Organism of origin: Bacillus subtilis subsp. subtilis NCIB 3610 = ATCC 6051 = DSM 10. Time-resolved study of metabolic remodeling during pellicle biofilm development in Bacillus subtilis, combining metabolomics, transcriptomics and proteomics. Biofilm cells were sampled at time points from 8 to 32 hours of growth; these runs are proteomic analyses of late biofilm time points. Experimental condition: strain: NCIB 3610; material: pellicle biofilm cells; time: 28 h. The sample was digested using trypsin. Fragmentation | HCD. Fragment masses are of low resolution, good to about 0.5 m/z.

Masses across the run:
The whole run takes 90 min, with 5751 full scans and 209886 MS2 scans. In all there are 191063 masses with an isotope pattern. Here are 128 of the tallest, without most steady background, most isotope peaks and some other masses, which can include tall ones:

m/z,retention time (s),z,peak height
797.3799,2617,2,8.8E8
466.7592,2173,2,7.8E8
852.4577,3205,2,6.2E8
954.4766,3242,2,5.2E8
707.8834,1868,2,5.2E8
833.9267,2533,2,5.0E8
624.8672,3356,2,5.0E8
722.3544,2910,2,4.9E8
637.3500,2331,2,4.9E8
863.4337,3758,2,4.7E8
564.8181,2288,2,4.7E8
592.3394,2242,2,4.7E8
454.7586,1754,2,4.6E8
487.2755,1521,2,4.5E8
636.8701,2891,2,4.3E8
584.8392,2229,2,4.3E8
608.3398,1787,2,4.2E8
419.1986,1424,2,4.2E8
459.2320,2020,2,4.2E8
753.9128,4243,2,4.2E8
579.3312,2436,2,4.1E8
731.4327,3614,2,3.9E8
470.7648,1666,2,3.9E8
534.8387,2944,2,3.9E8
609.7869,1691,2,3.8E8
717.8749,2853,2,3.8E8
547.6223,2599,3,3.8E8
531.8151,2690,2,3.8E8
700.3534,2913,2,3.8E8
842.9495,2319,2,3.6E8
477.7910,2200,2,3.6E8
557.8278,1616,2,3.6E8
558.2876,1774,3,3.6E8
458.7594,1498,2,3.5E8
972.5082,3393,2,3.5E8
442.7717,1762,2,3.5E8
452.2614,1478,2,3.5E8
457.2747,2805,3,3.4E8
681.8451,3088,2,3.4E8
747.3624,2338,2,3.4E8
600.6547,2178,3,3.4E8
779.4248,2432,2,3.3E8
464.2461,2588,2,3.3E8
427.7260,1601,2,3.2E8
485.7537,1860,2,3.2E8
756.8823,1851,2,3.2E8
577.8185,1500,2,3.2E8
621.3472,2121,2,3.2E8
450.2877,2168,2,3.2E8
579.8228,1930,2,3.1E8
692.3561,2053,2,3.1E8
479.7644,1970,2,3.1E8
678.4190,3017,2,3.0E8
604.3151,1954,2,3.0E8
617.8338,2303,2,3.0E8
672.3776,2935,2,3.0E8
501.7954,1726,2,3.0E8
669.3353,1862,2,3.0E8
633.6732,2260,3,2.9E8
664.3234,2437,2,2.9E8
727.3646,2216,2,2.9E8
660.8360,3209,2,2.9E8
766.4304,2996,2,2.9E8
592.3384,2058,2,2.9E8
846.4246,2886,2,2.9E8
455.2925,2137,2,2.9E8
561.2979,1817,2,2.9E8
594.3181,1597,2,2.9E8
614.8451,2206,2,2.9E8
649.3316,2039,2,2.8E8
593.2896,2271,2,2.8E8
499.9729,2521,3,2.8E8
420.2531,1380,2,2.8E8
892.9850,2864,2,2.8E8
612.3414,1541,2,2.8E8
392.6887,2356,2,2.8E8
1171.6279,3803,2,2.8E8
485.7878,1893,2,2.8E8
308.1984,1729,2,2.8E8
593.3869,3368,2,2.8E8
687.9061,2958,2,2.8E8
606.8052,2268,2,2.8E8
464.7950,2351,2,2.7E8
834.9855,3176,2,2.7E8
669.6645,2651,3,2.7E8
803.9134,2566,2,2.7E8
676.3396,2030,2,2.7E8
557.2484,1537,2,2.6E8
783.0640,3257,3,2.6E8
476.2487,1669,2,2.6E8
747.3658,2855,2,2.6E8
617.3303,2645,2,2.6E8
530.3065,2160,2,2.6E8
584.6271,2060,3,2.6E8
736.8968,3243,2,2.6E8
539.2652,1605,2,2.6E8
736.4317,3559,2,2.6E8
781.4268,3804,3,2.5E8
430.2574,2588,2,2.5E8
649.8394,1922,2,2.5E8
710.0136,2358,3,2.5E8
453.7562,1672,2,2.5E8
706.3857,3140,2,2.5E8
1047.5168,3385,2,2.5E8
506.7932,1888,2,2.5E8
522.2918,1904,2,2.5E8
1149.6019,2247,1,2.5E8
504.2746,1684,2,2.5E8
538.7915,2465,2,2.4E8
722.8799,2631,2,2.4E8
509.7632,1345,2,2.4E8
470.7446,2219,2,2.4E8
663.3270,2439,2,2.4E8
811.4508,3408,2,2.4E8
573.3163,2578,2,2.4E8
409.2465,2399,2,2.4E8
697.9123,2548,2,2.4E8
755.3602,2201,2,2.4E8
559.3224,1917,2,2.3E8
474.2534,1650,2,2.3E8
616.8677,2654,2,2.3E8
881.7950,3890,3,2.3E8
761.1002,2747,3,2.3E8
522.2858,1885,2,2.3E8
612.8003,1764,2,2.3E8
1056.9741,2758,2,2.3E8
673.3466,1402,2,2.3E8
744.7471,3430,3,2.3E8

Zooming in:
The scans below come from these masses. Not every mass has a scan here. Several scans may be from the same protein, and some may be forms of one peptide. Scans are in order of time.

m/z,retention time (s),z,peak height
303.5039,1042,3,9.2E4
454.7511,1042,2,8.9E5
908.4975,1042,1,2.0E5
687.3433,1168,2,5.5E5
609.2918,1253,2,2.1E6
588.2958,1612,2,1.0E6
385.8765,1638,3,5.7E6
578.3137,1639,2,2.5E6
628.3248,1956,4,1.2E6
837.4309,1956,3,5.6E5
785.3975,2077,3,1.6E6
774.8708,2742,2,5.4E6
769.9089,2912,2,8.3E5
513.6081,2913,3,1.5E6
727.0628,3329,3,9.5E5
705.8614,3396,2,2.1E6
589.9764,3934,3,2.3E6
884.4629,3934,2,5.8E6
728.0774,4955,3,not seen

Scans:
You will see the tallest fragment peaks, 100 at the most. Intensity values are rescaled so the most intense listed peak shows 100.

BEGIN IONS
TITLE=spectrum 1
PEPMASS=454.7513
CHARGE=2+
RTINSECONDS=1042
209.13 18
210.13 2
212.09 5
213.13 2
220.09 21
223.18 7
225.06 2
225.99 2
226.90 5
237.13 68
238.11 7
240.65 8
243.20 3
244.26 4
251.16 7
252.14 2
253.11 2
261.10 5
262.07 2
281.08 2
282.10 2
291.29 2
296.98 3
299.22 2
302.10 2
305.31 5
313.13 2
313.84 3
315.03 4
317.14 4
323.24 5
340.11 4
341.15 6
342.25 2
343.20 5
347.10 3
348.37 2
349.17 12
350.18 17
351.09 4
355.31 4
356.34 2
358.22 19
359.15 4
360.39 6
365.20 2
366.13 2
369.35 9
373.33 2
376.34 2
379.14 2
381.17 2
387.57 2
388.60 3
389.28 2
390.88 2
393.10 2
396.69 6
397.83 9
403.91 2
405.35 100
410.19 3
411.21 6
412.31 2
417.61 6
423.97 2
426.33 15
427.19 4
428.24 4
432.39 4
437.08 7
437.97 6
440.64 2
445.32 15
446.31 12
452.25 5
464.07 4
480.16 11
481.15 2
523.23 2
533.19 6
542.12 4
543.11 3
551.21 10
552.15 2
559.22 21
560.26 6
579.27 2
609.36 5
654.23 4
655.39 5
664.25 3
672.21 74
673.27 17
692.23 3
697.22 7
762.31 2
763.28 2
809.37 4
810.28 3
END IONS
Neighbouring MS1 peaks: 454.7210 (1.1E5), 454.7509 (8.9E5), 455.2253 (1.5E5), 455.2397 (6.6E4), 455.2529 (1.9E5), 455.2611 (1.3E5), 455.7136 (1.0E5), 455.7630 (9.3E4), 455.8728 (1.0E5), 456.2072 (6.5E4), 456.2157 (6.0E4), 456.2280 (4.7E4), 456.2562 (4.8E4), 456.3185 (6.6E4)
Peak assignments: 261.10 y2 +NK | 358.22 y3 +P | 445.32 y4 +S | 559.22 y5 +N | 672.21 y6 +I | 809.37 y7 +H | 405.35 y7(2+) | 237.13 b2 +VH | 350.18 b3 +I | 551.21 b5 +NS | 341.15 y3-17 | 220.09 b2-17 | 209.13 a2 | 351.09 b3 M+1 | 359.15 y3 M+1 | 552.15 b5 M+1 | 560.26 y5 M+1 | 673.27 y6 M+1 | 810.28 y7 M+1
ID: VHINSPNK
Probability: 0.99

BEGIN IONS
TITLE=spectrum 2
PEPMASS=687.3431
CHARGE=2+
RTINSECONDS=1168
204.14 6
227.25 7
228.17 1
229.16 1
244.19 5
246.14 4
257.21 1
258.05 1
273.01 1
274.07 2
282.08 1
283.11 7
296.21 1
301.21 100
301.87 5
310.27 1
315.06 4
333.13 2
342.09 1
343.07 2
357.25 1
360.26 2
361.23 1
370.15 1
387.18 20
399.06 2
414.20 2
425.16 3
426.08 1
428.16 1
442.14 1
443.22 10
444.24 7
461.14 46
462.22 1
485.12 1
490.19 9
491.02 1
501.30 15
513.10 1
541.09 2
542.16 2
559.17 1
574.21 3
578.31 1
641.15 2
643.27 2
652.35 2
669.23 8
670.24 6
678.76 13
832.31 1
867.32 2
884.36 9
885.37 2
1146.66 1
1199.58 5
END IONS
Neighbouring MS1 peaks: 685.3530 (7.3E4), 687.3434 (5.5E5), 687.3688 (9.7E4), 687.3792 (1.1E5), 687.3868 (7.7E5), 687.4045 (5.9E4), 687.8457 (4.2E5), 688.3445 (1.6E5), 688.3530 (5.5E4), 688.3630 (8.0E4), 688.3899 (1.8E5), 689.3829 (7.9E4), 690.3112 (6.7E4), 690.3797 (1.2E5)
Peak assignments: 490.19 y4 | 574.21 y10(2+) | 542.16 b5 | 641.15 b6 +V | 884.36 b8 +QD | 867.32 b8-17 | 491.02 y4 M+1 | 885.37 b8 M+1
ID: RAGQEVQDISDR
Probability: 0.90

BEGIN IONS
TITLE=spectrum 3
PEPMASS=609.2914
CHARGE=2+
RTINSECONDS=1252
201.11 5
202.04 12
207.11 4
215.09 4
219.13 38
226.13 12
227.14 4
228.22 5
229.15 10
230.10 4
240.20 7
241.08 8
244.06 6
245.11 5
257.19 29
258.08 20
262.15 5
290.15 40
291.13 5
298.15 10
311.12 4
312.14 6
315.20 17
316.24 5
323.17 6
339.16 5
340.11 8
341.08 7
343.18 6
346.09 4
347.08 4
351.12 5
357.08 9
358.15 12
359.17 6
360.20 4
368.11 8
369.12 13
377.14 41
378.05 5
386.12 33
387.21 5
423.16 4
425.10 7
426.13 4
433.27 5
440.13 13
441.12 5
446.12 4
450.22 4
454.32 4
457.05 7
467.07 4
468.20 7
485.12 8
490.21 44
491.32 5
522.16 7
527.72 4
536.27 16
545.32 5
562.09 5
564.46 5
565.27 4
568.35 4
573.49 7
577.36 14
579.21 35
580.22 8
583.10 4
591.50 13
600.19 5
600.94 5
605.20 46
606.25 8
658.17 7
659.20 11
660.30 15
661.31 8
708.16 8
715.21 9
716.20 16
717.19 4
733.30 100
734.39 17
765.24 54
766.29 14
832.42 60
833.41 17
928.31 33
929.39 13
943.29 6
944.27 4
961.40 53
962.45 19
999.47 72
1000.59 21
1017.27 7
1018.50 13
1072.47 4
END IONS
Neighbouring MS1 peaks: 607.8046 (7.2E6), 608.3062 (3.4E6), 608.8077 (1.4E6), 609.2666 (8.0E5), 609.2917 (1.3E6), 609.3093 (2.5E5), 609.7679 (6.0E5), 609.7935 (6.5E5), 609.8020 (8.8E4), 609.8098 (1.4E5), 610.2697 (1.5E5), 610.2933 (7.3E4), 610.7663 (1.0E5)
Against scan 2, this peptide measures about 156.10 Da lighter. The peaks in common include that scan's y4. Shifted by that mass: scan 2's b5 to 386.12 (b4 here), b6 to 485.12 (b5 here).
Peak assignments: 290.15 y2 +DR | 377.14 y3 +S | 490.21 y4 +I | 605.20 y5 +D | 733.30 y6 +Q | 832.42 y7 +V | 961.40 y8 +E | 257.19 b3 +AGQ | 386.12 b4 +E | 485.12 b5 +V | 928.31 b9 | 1072.47 y9-17 | 536.27 y9-18(2+) | 368.11 b4-18 | 369.12 b4-17 | 468.20 b5-17 | 229.15 a3 | 358.15 a4 | 378.05 y3 M+1 | 387.21 b4 M+1 | 491.32 y4 M+1 | 606.25 y5 M+1 | 734.39 y6 M+1 | 833.41 y7 M+1 | 929.39 b9 M+1 | 962.45 y8 M+1
ID: AGQEVQDISDR
Probability: 0.99

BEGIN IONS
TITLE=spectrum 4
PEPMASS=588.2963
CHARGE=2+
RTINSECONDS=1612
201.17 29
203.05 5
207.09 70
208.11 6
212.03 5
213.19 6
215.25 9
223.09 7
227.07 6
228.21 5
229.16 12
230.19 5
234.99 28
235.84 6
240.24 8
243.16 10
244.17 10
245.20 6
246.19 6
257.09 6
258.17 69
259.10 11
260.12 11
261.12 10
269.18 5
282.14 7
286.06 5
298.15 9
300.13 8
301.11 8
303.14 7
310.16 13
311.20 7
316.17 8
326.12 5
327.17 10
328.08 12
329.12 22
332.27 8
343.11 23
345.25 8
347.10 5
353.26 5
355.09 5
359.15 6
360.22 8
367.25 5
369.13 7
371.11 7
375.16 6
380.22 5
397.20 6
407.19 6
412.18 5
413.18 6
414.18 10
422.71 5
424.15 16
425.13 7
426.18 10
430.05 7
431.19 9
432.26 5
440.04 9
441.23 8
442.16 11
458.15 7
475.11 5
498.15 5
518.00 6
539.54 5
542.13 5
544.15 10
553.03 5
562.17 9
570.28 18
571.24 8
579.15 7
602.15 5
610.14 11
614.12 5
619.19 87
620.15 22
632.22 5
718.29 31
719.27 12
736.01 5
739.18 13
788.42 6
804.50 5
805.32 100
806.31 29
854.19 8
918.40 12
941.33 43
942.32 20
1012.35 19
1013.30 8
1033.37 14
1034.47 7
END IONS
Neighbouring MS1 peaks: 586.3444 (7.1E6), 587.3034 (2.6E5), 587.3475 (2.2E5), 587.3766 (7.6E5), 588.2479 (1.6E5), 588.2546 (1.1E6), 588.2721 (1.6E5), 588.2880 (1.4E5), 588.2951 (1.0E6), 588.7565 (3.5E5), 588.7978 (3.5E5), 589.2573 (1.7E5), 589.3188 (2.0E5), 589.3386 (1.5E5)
Peak assignments: 303.14 y2 +QR | 431.19 y3 +Q | 562.17 y4 +M | 619.19 y5 +G | 310.16 y5(2+) | 718.29 y6 +V | 805.32 y7 +S | 918.40 y8 +I | 1033.37 y9 +D | 258.17 b3 +AAD | 371.11 b4 +I | 458.15 b5 +S | 286.06 y2-17 | 413.18 y3-18 | 414.18 y3-17 | 544.15 y4-18 | 602.15 y5-17 | 343.11 a4 | 620.15 y5 M+1 | 719.27 y6 M+1 | 806.31 y7 M+1 | 1034.47 y9 M+1
ID: AADISVGMQQR
Probability: 0.99

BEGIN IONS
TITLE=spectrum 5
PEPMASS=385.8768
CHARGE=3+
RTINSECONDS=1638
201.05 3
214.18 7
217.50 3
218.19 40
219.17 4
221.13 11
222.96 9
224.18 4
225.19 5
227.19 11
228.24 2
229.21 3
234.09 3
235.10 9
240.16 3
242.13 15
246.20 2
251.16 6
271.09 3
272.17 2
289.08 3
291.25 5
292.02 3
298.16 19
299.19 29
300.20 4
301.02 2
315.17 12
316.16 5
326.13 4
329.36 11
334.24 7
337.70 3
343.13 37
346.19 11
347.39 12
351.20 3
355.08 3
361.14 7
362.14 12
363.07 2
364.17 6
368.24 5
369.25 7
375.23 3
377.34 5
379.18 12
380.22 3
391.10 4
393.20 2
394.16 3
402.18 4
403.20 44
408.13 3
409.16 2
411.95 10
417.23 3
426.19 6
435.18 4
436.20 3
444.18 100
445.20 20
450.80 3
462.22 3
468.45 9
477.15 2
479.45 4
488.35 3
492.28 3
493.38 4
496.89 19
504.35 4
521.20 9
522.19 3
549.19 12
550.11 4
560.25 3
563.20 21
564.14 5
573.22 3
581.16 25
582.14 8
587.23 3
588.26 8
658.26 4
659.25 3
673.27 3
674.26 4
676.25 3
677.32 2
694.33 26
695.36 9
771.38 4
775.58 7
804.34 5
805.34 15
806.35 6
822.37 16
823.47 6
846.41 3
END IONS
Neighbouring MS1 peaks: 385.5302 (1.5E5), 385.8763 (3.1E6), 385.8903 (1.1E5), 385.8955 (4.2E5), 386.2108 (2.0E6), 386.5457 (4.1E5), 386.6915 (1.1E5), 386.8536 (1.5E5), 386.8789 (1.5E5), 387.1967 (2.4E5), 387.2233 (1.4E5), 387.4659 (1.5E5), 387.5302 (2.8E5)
Peak assignments: 218.19 y2 +AK | 444.18 y4 +PE | 581.16 y5 +H | 694.33 y6 +I | 822.37 y7 +Q | 411.95 y7(2+) | 468.45 y8(2+) +L | 221.13 b2 +YG | 334.24 b3 +L | 462.22 b4 +Q | 403.20 y7-17(2+) or y7-18(2+) | 582.14 y5 M+1 | 695.36 y6 M+1 | 823.47 y7 M+1
ID: YGLQIHPEAK
Probability: 0.99

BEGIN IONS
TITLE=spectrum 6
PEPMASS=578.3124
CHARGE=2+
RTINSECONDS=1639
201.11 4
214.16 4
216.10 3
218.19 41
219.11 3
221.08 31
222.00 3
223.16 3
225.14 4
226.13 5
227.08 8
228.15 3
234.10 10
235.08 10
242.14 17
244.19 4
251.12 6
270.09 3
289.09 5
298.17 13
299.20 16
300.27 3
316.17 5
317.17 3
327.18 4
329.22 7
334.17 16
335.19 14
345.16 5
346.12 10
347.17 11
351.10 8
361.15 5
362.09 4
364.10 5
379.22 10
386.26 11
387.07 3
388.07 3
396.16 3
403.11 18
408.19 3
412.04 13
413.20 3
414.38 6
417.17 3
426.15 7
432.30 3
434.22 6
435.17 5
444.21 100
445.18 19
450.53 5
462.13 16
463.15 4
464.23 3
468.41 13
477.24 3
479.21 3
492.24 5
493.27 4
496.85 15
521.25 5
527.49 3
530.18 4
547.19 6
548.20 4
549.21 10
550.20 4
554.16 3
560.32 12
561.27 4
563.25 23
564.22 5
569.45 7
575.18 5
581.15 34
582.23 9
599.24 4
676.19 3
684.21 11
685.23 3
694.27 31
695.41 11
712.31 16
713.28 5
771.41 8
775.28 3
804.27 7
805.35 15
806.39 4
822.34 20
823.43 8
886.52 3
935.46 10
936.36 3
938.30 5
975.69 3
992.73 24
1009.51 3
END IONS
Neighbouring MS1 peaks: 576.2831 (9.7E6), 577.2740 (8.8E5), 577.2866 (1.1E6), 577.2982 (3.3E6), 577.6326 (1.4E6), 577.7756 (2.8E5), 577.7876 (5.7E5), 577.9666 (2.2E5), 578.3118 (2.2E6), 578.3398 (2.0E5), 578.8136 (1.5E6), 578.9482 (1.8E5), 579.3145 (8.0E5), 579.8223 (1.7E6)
Same neutral mass as scan 5, in a different charge state and at about the same time. Recurring here: scan 5's b4, y2, y4, y5, y6, y7, y7(2+) and y8(2+).
Peak assignments: 218.19 y2 +AK | 347.17 y3 +E | 444.21 y4 +P | 581.15 y5 +H | 694.27 y6 +I | 822.34 y7 +Q | 412.04 y7(2+) | 935.46 y8 +L | 468.41 y8(2+) | 221.08 b2 +YG | 334.17 b3 +L | 462.13 b4 +Q | 575.18 b5 +I | 712.31 b6 +H | 938.30 b8 +PE | 1009.51 b9 +A | 201.11 y2-17 | 563.25 y5-18 | 805.35 y7-17 | 316.17 b3-18 | 434.22 a4 | 463.15 b4 M+1 | 582.23 y5 M+1 | 695.41 y6 M+1 | 713.28 b6 M+1 | 806.39 y7-17 M+1 | 823.43 y7 M+1 | 936.36 y8 M+1
ID: YGLQIHPEAK
Probability: 0.99

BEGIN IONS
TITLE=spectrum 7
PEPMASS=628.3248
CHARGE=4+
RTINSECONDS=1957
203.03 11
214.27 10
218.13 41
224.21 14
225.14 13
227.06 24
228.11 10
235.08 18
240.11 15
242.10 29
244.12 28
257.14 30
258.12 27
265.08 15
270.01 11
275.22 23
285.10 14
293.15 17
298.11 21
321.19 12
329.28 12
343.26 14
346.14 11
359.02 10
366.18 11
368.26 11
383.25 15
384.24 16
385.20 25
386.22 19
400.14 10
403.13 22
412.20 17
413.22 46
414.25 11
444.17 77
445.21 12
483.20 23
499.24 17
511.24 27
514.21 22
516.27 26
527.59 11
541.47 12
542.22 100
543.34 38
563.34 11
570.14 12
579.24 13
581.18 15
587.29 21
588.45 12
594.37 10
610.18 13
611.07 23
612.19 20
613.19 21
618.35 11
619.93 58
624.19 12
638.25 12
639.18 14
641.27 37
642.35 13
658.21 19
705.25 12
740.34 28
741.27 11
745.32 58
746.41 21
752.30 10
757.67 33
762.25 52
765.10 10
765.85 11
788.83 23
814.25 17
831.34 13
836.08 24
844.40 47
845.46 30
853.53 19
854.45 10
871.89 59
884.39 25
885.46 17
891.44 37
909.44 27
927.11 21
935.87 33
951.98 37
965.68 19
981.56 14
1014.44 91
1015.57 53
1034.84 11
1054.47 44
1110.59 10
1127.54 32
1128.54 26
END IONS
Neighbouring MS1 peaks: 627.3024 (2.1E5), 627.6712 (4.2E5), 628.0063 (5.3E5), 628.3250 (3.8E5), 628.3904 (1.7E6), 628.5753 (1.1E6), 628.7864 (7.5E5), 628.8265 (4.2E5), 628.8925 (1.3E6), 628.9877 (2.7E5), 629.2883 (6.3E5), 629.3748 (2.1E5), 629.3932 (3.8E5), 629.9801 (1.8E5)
Relative to scan 2, this peptide measures about 1136.60 Da heavier. Recurring here: scan 2's b5, b6 and b8.
Peak assignments: 218.13 y2 +AK | 444.17 y4 +PE | 581.18 y5 +H | 757.67 y13(2+) | 871.89 y15(2+) +DI | 935.87 y16(2+) +Q | 285.10 b3 +RAG | 413.22 b4 +Q | 542.22 b5 +E | 641.27 b6 +V | 321.19 b6(2+) | 884.39 b8 +QD | 965.68 b17(2+) | 752.30 b7-17 | 257.14 a3 | 385.20 b7(2+) or a4 | 414.25 b4 M+1 | 445.21 y4 M+1 | 543.34 b5 M+1 | 642.35 b6 M+1 | 885.46 b8 M+1
ID: RAGQEVQDISDRYGLQIHPEAK
Probability: 0.99

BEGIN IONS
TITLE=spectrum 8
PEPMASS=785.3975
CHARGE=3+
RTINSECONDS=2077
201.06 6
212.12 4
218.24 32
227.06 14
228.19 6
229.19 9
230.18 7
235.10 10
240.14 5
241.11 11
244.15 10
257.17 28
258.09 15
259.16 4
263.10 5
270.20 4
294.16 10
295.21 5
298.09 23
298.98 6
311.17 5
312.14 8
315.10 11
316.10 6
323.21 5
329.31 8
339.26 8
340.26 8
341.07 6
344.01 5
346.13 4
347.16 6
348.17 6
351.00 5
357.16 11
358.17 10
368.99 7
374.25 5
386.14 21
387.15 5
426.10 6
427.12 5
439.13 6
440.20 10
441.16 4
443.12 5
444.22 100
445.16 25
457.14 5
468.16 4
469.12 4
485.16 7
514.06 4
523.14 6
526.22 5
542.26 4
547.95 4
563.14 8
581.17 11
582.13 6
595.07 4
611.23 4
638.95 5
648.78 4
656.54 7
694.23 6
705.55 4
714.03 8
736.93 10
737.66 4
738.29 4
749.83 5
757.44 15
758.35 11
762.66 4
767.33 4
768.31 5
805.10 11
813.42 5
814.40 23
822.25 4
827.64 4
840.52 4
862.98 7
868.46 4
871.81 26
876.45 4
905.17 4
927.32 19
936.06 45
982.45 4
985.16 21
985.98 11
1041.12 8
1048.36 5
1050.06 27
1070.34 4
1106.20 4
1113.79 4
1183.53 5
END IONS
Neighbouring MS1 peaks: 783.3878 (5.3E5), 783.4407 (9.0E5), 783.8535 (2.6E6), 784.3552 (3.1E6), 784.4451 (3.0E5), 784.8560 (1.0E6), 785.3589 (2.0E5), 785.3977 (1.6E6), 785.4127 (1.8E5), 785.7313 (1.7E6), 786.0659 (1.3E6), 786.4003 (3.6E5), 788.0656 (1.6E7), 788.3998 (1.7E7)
Against scan 7, this peptide measures about 156.10 Da lighter. Shared peaks include that scan's y2, y4, y5, y13(2+) and y15(2+). Moved by the same mass: that scan's b4 to 257.17 (b3 here), b5 to 386.14 (b4 here), b6 to 485.16 (b5 here).
Peak assignments: 218.24 y2 +AK | 347.16 y3 +E | 444.22 y4 +P | 581.17 y5 +H | 656.54 y11(2+) | 714.03 y12(2+) +D | 757.44 y13(2+) +S | 814.40 y14(2+) +I | 871.81 y15(2+) +D | 985.16 y17(2+) +VQ | 257.17 b3 +AGQ | 386.14 b4 +E | 485.16 b5 +V | 805.10 y14-18(2+) | 229.19 a3 | 736.93 b20(3+) or y19-18(3+) | 387.15 b4 M+1 | 445.16 y4 M+1
ID: AGQEVQDISDRYGLQIHPEAK
Probability: 0.99

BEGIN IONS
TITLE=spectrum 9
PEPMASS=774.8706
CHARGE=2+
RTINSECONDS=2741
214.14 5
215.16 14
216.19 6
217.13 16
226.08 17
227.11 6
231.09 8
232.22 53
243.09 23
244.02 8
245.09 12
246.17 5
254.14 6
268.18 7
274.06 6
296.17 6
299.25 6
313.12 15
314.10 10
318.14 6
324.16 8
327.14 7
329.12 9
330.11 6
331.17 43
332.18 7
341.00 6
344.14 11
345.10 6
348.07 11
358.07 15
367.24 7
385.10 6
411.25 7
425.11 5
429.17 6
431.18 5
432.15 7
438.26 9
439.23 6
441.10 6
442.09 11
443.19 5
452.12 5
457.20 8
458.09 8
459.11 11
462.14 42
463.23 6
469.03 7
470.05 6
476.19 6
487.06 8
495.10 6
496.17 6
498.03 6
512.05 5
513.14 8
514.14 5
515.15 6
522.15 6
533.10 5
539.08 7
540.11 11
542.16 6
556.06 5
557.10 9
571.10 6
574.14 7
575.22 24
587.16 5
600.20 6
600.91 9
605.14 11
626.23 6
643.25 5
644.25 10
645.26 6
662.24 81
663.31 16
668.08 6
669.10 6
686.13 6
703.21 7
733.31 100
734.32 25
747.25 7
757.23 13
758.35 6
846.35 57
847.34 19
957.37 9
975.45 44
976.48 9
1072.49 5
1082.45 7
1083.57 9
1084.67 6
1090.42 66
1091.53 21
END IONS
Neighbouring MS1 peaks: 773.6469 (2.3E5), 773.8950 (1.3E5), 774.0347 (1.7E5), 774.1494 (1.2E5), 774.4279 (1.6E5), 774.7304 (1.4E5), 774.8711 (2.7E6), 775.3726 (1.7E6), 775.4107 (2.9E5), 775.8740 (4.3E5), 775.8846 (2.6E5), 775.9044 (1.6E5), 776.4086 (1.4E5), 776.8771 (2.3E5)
Peak assignments: 232.22 y2 +GR | 331.17 y3 +V | 462.14 y4 +M | 575.22 y5 +L | 662.24 y6 +S | 733.31 y7 +A | 846.35 y8 +L | 975.45 y9 +E | 1090.42 y10 +D | 217.13 b2 +DT | 459.11 b4 +NQ | 574.14 b5 +D | 703.21 b6 +E | 644.25 y6-18 | 1072.49 y10-18 | 600.91 y11-18(2+) | 441.10 b4-18 | 442.09 b4-17 | 556.06 b5-18 | 557.10 b5-17 | 686.13 b6-17 | 431.18 a4 | 313.12 y3-18 or b3-18 | 957.37 b9-17 or y9-18 | 463.23 y4 M+1 | 663.31 y6 M+1 | 734.32 y7 M+1 | 847.34 y8 M+1 | 976.48 y9 M+1 | 1091.53 y10 M+1
ID: DTNQDELASLMVGR
Probability: 0.99

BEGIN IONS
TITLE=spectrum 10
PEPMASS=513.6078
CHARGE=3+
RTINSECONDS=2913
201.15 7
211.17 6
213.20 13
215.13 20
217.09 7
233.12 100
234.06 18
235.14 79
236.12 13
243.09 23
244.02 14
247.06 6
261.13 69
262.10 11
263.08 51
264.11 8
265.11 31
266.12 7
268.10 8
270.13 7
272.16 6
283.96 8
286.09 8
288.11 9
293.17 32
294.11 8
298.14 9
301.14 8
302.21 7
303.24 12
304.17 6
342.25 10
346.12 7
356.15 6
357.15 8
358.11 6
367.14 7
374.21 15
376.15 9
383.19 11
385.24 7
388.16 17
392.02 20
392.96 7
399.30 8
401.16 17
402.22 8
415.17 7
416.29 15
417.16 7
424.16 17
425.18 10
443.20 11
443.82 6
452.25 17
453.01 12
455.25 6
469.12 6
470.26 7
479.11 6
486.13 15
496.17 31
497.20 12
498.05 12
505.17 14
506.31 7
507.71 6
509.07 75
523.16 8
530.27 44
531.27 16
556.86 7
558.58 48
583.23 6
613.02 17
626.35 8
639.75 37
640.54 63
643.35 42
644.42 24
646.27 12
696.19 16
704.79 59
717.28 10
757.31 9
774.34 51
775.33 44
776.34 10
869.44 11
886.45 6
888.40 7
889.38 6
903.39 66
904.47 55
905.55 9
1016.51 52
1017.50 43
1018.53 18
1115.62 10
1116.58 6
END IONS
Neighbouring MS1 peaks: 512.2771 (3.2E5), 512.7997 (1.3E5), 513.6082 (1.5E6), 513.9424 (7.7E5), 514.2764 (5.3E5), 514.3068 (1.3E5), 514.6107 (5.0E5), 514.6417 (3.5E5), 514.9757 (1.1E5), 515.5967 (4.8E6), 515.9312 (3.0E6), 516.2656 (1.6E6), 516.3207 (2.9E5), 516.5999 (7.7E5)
Peak assignments: 303.24 y2 +RK | 416.29 y3 +I | 530.27 y4 +N | 643.35 y5 +L | 774.34 y6 +M | 388.16 y6(2+) | 903.39 y7 +E | 452.25 y7(2+) | 1016.51 y8 +I | 509.07 y8(2+) | 1115.62 y9 +V | 558.58 y9(2+) | 639.75 y10(2+) +Y | 704.79 y11(2+) +E | 261.13 b2 +ME | 424.16 b3 +Y | 523.16 b4 +V | 383.19 b6(2+) +IE | 286.09 y2-17 | 399.30 y3-17 | 626.35 y5-17 | 886.45 y7-17 | 443.20 y7-18(2+) | 243.09 b2-18 | 374.21 b6-18(2+) | 496.17 b8-18(2+) | 233.12 a2 | 505.17 b4-18 or b8(2+) | 531.27 y4 M+1 | 644.42 y5 M+1 | 1017.50 y8 M+1 | 1116.58 y9 M+1
ID: MEYVIEMLNIRK
Probability: 0.99

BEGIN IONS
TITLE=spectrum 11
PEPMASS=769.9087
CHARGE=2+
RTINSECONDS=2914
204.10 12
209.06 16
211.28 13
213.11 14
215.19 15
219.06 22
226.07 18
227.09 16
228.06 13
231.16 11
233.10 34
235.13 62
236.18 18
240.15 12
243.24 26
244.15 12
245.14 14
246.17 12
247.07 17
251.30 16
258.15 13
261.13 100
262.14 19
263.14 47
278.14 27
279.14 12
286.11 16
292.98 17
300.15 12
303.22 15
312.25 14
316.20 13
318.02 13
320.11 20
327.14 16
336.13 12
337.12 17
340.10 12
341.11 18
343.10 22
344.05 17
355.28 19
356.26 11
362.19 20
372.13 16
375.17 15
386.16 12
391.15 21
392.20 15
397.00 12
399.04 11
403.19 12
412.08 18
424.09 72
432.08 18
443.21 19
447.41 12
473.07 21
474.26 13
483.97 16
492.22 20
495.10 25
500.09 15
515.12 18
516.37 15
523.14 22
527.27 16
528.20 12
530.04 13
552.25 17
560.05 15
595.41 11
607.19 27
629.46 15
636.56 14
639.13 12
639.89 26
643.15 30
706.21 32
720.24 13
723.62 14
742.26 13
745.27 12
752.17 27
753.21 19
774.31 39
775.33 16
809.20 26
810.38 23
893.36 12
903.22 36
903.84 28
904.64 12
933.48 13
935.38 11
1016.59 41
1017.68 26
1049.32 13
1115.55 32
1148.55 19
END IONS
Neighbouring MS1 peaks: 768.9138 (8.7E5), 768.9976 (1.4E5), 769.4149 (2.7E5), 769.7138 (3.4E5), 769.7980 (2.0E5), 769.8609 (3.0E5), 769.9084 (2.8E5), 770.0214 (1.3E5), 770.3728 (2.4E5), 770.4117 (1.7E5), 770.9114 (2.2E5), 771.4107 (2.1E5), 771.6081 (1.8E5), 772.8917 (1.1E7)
Same neutral mass as scan 10, in a different charge state and at about the same time. Recurring here: that scan's b2, b3, b4, y2, y6, y7, y8 and y9.
Peak assignments: 303.22 y2 +RK | 774.31 y6 | 903.22 y7 +E | 1016.59 y8 +I | 1115.55 y9 +V | 261.13 b2 +ME | 424.09 b3 +Y | 523.14 b4 +V | 233.10 a2 | 495.10 a4 | 775.33 y6 M+1 | 1017.68 y8 M+1
ID: MEYVIEMLNIRK
Probability: 0.99

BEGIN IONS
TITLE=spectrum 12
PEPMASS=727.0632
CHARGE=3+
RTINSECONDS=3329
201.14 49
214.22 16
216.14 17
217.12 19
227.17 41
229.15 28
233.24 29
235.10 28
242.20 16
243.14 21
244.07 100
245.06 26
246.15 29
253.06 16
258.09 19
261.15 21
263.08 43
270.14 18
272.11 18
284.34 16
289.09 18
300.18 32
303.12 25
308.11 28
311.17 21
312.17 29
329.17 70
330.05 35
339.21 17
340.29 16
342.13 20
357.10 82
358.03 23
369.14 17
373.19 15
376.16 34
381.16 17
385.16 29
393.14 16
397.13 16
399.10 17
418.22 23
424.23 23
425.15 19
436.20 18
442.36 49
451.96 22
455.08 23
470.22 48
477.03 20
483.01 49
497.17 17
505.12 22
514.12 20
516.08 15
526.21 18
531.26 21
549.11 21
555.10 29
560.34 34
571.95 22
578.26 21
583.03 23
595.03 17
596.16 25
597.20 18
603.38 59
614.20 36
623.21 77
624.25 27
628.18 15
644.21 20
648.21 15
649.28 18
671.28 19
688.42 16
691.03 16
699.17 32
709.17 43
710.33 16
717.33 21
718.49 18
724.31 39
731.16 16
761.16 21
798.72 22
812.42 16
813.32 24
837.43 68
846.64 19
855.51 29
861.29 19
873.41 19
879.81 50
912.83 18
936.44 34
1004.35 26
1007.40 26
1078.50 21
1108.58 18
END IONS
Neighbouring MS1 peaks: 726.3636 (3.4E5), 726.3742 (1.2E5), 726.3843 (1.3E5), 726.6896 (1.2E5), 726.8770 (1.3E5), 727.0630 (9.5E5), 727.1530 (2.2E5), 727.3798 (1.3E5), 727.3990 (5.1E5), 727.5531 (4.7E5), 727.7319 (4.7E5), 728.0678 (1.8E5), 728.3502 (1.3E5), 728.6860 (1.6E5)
Peak assignments: 526.21 y4 | 623.21 y5 +P | 724.31 y6 +T | 837.43 y7 +L | 936.44 y8 +V | 1108.58 y10 +TA | 603.38 y11(2+) +P | 855.51 y15(2+) | 244.07 b3 +GAD | 357.10 b4 +I | 470.22 b5 +L | 243.14 y2-17 | 358.03 b4 M+1 | 624.25 y5 M+1
ID: GADILIFDEPTAVLTPHEIK
Probability: 0.99

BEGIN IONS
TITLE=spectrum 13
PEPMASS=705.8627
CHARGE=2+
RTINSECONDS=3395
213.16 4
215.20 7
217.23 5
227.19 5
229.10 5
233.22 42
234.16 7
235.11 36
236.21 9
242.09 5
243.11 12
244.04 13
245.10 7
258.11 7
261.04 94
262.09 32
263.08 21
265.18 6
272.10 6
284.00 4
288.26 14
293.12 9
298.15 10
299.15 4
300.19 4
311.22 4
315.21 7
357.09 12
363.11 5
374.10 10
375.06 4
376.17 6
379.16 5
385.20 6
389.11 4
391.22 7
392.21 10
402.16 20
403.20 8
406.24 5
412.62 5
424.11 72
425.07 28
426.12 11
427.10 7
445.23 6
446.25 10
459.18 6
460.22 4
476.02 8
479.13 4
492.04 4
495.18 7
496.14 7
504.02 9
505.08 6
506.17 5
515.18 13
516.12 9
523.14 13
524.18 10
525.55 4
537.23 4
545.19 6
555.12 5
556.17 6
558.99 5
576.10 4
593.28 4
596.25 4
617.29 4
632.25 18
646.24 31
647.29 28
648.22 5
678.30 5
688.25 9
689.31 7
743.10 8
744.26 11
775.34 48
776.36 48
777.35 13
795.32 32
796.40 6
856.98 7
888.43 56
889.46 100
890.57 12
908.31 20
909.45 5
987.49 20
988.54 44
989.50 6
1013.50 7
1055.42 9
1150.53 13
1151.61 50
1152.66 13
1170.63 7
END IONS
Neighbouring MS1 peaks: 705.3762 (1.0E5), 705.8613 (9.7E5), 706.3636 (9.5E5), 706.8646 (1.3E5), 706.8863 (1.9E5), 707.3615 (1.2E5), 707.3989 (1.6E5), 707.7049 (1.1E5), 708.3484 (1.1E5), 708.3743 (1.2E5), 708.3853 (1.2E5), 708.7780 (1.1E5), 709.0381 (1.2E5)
Against scan 10, this peptide measures about 128.09 Da lighter. Shared peaks include scan 10's b2, b3 and b4. Shifted by that mass: that scan's y3 to 288.26 (y2 here), y4 to 402.16 (y3 here), y5 to 515.18 (y4 here), y6 to 646.24 (y5 here), y7 to 775.34 (y6 here).
Peak assignments: 288.26 y2 +IR | 402.16 y3 +N | 515.18 y4 +L | 646.24 y5 +M | 775.34 y6 +E | 888.43 y7 +I | 987.49 y8 +V | 1150.53 y9 +Y | 261.04 b2 +ME | 424.11 b3 +Y | 523.14 b4 +V | 385.20 y3-17 | 243.11 b2-18 | 244.04 b2-17 | 233.22 a2 | 495.18 a4 | 425.07 b3 M+1
ID: MEYVIEMLNIR
Probability: 0.99

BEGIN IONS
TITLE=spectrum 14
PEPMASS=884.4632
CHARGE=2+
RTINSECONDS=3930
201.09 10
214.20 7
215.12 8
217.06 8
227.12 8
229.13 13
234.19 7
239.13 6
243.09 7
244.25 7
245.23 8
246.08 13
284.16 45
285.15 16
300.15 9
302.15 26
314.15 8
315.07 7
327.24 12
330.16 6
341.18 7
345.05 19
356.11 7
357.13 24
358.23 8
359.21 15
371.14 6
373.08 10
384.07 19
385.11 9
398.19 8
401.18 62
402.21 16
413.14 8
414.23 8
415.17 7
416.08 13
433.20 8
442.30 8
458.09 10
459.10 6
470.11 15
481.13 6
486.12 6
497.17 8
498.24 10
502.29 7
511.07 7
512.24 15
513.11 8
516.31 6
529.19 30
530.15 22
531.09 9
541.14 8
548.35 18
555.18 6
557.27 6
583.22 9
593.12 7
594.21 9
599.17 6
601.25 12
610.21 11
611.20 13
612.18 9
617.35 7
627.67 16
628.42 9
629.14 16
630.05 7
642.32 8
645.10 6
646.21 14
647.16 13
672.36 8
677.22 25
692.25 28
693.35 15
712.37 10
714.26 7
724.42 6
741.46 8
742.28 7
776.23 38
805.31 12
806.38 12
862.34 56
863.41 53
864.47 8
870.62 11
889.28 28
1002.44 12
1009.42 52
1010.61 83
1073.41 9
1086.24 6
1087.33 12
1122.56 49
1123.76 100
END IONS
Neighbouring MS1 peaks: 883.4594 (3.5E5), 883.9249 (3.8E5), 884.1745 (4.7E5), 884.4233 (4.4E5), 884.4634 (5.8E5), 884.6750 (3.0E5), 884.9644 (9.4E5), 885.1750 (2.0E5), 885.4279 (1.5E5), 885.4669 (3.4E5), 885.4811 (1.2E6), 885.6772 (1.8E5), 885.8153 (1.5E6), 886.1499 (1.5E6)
Peak assignments: 401.18 y3 +PER | 692.25 y5 +YQ | 805.31 y6 +L | 862.34 y7 +G | 1009.42 y8 +F | 1122.56 y9 +L | 302.15 b3 +STL | 433.20 b4 +M | 646.21 b6 +NV | 384.07 y3-17 | 284.16 b3-18 | 629.14 b6-17 | 529.19 y4 or b5-18 | 402.21 y3 M+1 | 630.05 b6-17 M+1 | 693.35 y5 M+1
ID: STLMNVLFGLYQPER
Probability: 0.99

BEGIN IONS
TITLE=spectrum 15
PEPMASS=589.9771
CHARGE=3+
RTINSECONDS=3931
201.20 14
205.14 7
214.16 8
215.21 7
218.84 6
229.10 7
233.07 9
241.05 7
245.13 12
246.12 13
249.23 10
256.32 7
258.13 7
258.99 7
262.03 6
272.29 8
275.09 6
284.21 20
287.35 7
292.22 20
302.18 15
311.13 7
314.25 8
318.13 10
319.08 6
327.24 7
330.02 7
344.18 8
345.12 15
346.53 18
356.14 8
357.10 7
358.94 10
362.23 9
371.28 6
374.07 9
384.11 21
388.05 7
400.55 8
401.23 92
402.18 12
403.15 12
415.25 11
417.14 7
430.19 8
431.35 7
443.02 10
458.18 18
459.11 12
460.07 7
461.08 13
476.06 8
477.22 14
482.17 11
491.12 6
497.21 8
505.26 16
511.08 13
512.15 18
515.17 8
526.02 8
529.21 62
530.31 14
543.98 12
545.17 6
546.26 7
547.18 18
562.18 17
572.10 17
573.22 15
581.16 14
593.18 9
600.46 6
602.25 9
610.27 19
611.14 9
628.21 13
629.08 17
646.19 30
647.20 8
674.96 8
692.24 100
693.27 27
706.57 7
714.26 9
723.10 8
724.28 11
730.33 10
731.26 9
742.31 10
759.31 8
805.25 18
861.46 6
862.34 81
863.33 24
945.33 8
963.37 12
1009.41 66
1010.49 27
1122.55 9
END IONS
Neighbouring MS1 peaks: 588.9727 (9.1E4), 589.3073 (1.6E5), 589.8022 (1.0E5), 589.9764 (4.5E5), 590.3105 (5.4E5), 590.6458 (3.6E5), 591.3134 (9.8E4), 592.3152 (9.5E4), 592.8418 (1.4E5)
Same neutral mass as scan 14, at another charge and at about the same time. Recurring here: that scan's b3, b6, y3, y5, y6, y7, y8 and y9.
Peak assignments: 401.23 y3 +PER | 201.20 y3(2+) | 529.21 y4 +Q | 692.24 y5 +Y | 805.25 y6 +L | 403.15 y6(2+) | 862.34 y7 +G | 1009.41 y8 +F | 505.26 y8(2+) | 1122.55 y9 +L | 562.18 y9(2+) | 302.18 b3 +STL | 547.18 b5 +MN | 646.19 b6 +V | 759.31 b7 +L | 963.37 b9 +FG | 482.17 b9(2+) | 384.11 y3-17 | 512.15 y4-17 | 628.21 b6-18 | 402.18 y3 M+1 | 530.31 y4 M+1 | 647.20 b6 M+1 | 693.27 y5 M+1 | 863.33 y7 M+1 | 1010.49 y8 M+1
ID: STLMNVLFGLYQPER
Probability: 0.99

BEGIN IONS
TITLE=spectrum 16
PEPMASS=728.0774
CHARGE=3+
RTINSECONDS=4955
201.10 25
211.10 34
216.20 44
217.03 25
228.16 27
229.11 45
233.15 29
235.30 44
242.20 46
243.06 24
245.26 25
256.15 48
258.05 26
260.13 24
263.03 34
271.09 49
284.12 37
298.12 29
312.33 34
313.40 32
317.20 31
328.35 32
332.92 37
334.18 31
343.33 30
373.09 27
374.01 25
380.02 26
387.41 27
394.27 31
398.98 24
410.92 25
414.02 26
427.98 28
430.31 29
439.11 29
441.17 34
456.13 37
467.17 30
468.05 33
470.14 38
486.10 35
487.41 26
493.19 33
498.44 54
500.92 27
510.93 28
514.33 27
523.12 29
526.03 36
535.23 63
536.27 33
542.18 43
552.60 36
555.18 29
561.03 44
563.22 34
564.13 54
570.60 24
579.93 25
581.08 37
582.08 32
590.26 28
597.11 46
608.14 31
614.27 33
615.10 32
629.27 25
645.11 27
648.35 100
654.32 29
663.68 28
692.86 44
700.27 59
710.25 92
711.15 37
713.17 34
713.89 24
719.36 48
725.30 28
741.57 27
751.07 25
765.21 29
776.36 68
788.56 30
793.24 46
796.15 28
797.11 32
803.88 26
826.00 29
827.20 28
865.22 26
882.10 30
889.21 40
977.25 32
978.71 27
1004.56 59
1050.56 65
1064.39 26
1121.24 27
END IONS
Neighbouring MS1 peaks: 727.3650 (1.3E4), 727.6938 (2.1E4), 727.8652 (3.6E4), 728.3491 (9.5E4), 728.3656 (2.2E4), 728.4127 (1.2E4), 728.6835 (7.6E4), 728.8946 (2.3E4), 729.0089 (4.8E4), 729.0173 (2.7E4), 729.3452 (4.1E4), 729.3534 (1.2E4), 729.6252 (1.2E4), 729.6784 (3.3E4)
Peak assignments: 260.13 y4(2+) | 719.36 y6 +TV | 1004.56 y9 +DGI | 510.93 y14(3+) | 228.16 b2 +RA | 1064.39 b11 | 258.05 y2-18 | 271.09 a3
ID: RAAQPGAEVLAIDGITVKDTR at M+1
Probability: 0.85

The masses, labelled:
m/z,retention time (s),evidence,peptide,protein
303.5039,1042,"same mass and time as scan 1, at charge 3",VHINSPNK,nupO
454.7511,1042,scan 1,VHINSPNK,nupO
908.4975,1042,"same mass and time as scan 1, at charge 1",VHINSPNK,nupO
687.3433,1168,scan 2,RAGQEVQDISDR,nupO
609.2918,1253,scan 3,AGQEVQDISDR,nupO
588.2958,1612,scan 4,AADISVGMQQR,nupO
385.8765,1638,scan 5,YGLQIHPEAK,nupO
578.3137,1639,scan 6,YGLQIHPEAK,nupO
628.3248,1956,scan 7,RAGQEVQDISDRYGLQIHPEAK,nupO
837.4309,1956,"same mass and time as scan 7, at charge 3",RAGQEVQDISDRYGLQIHPEAK,nupO
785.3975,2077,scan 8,AGQEVQDISDRYGLQIHPEAK,nupO
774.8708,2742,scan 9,DTNQDELASLMVGR,nupO
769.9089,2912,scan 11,MEYVIEMLNIRK,nupO
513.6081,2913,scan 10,MEYVIEMLNIRK,nupO
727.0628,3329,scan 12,GADILIFDEPTAVLTPHEIK,nupO
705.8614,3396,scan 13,MEYVIEMLNIR,nupO
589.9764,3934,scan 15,STLMNVLFGLYQPER,nupO
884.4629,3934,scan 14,STLMNVLFGLYQPER,nupO
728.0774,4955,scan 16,RAAQPGAEVLAIDGITVKDTR at M+1,nupO

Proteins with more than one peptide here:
- Scans 1, 2, 3, 4, 5, 6, 7, 8, 9, 10, 11, 12, 13, 14, 15 and 16: 13 peptides of Guanosine import ATP-binding protein NupO (nupO, O05253). These scans cover residues 1-12, 44-58, 68-75, 116-148, 158-177, 226-239 and 248-268 of its 510 residues.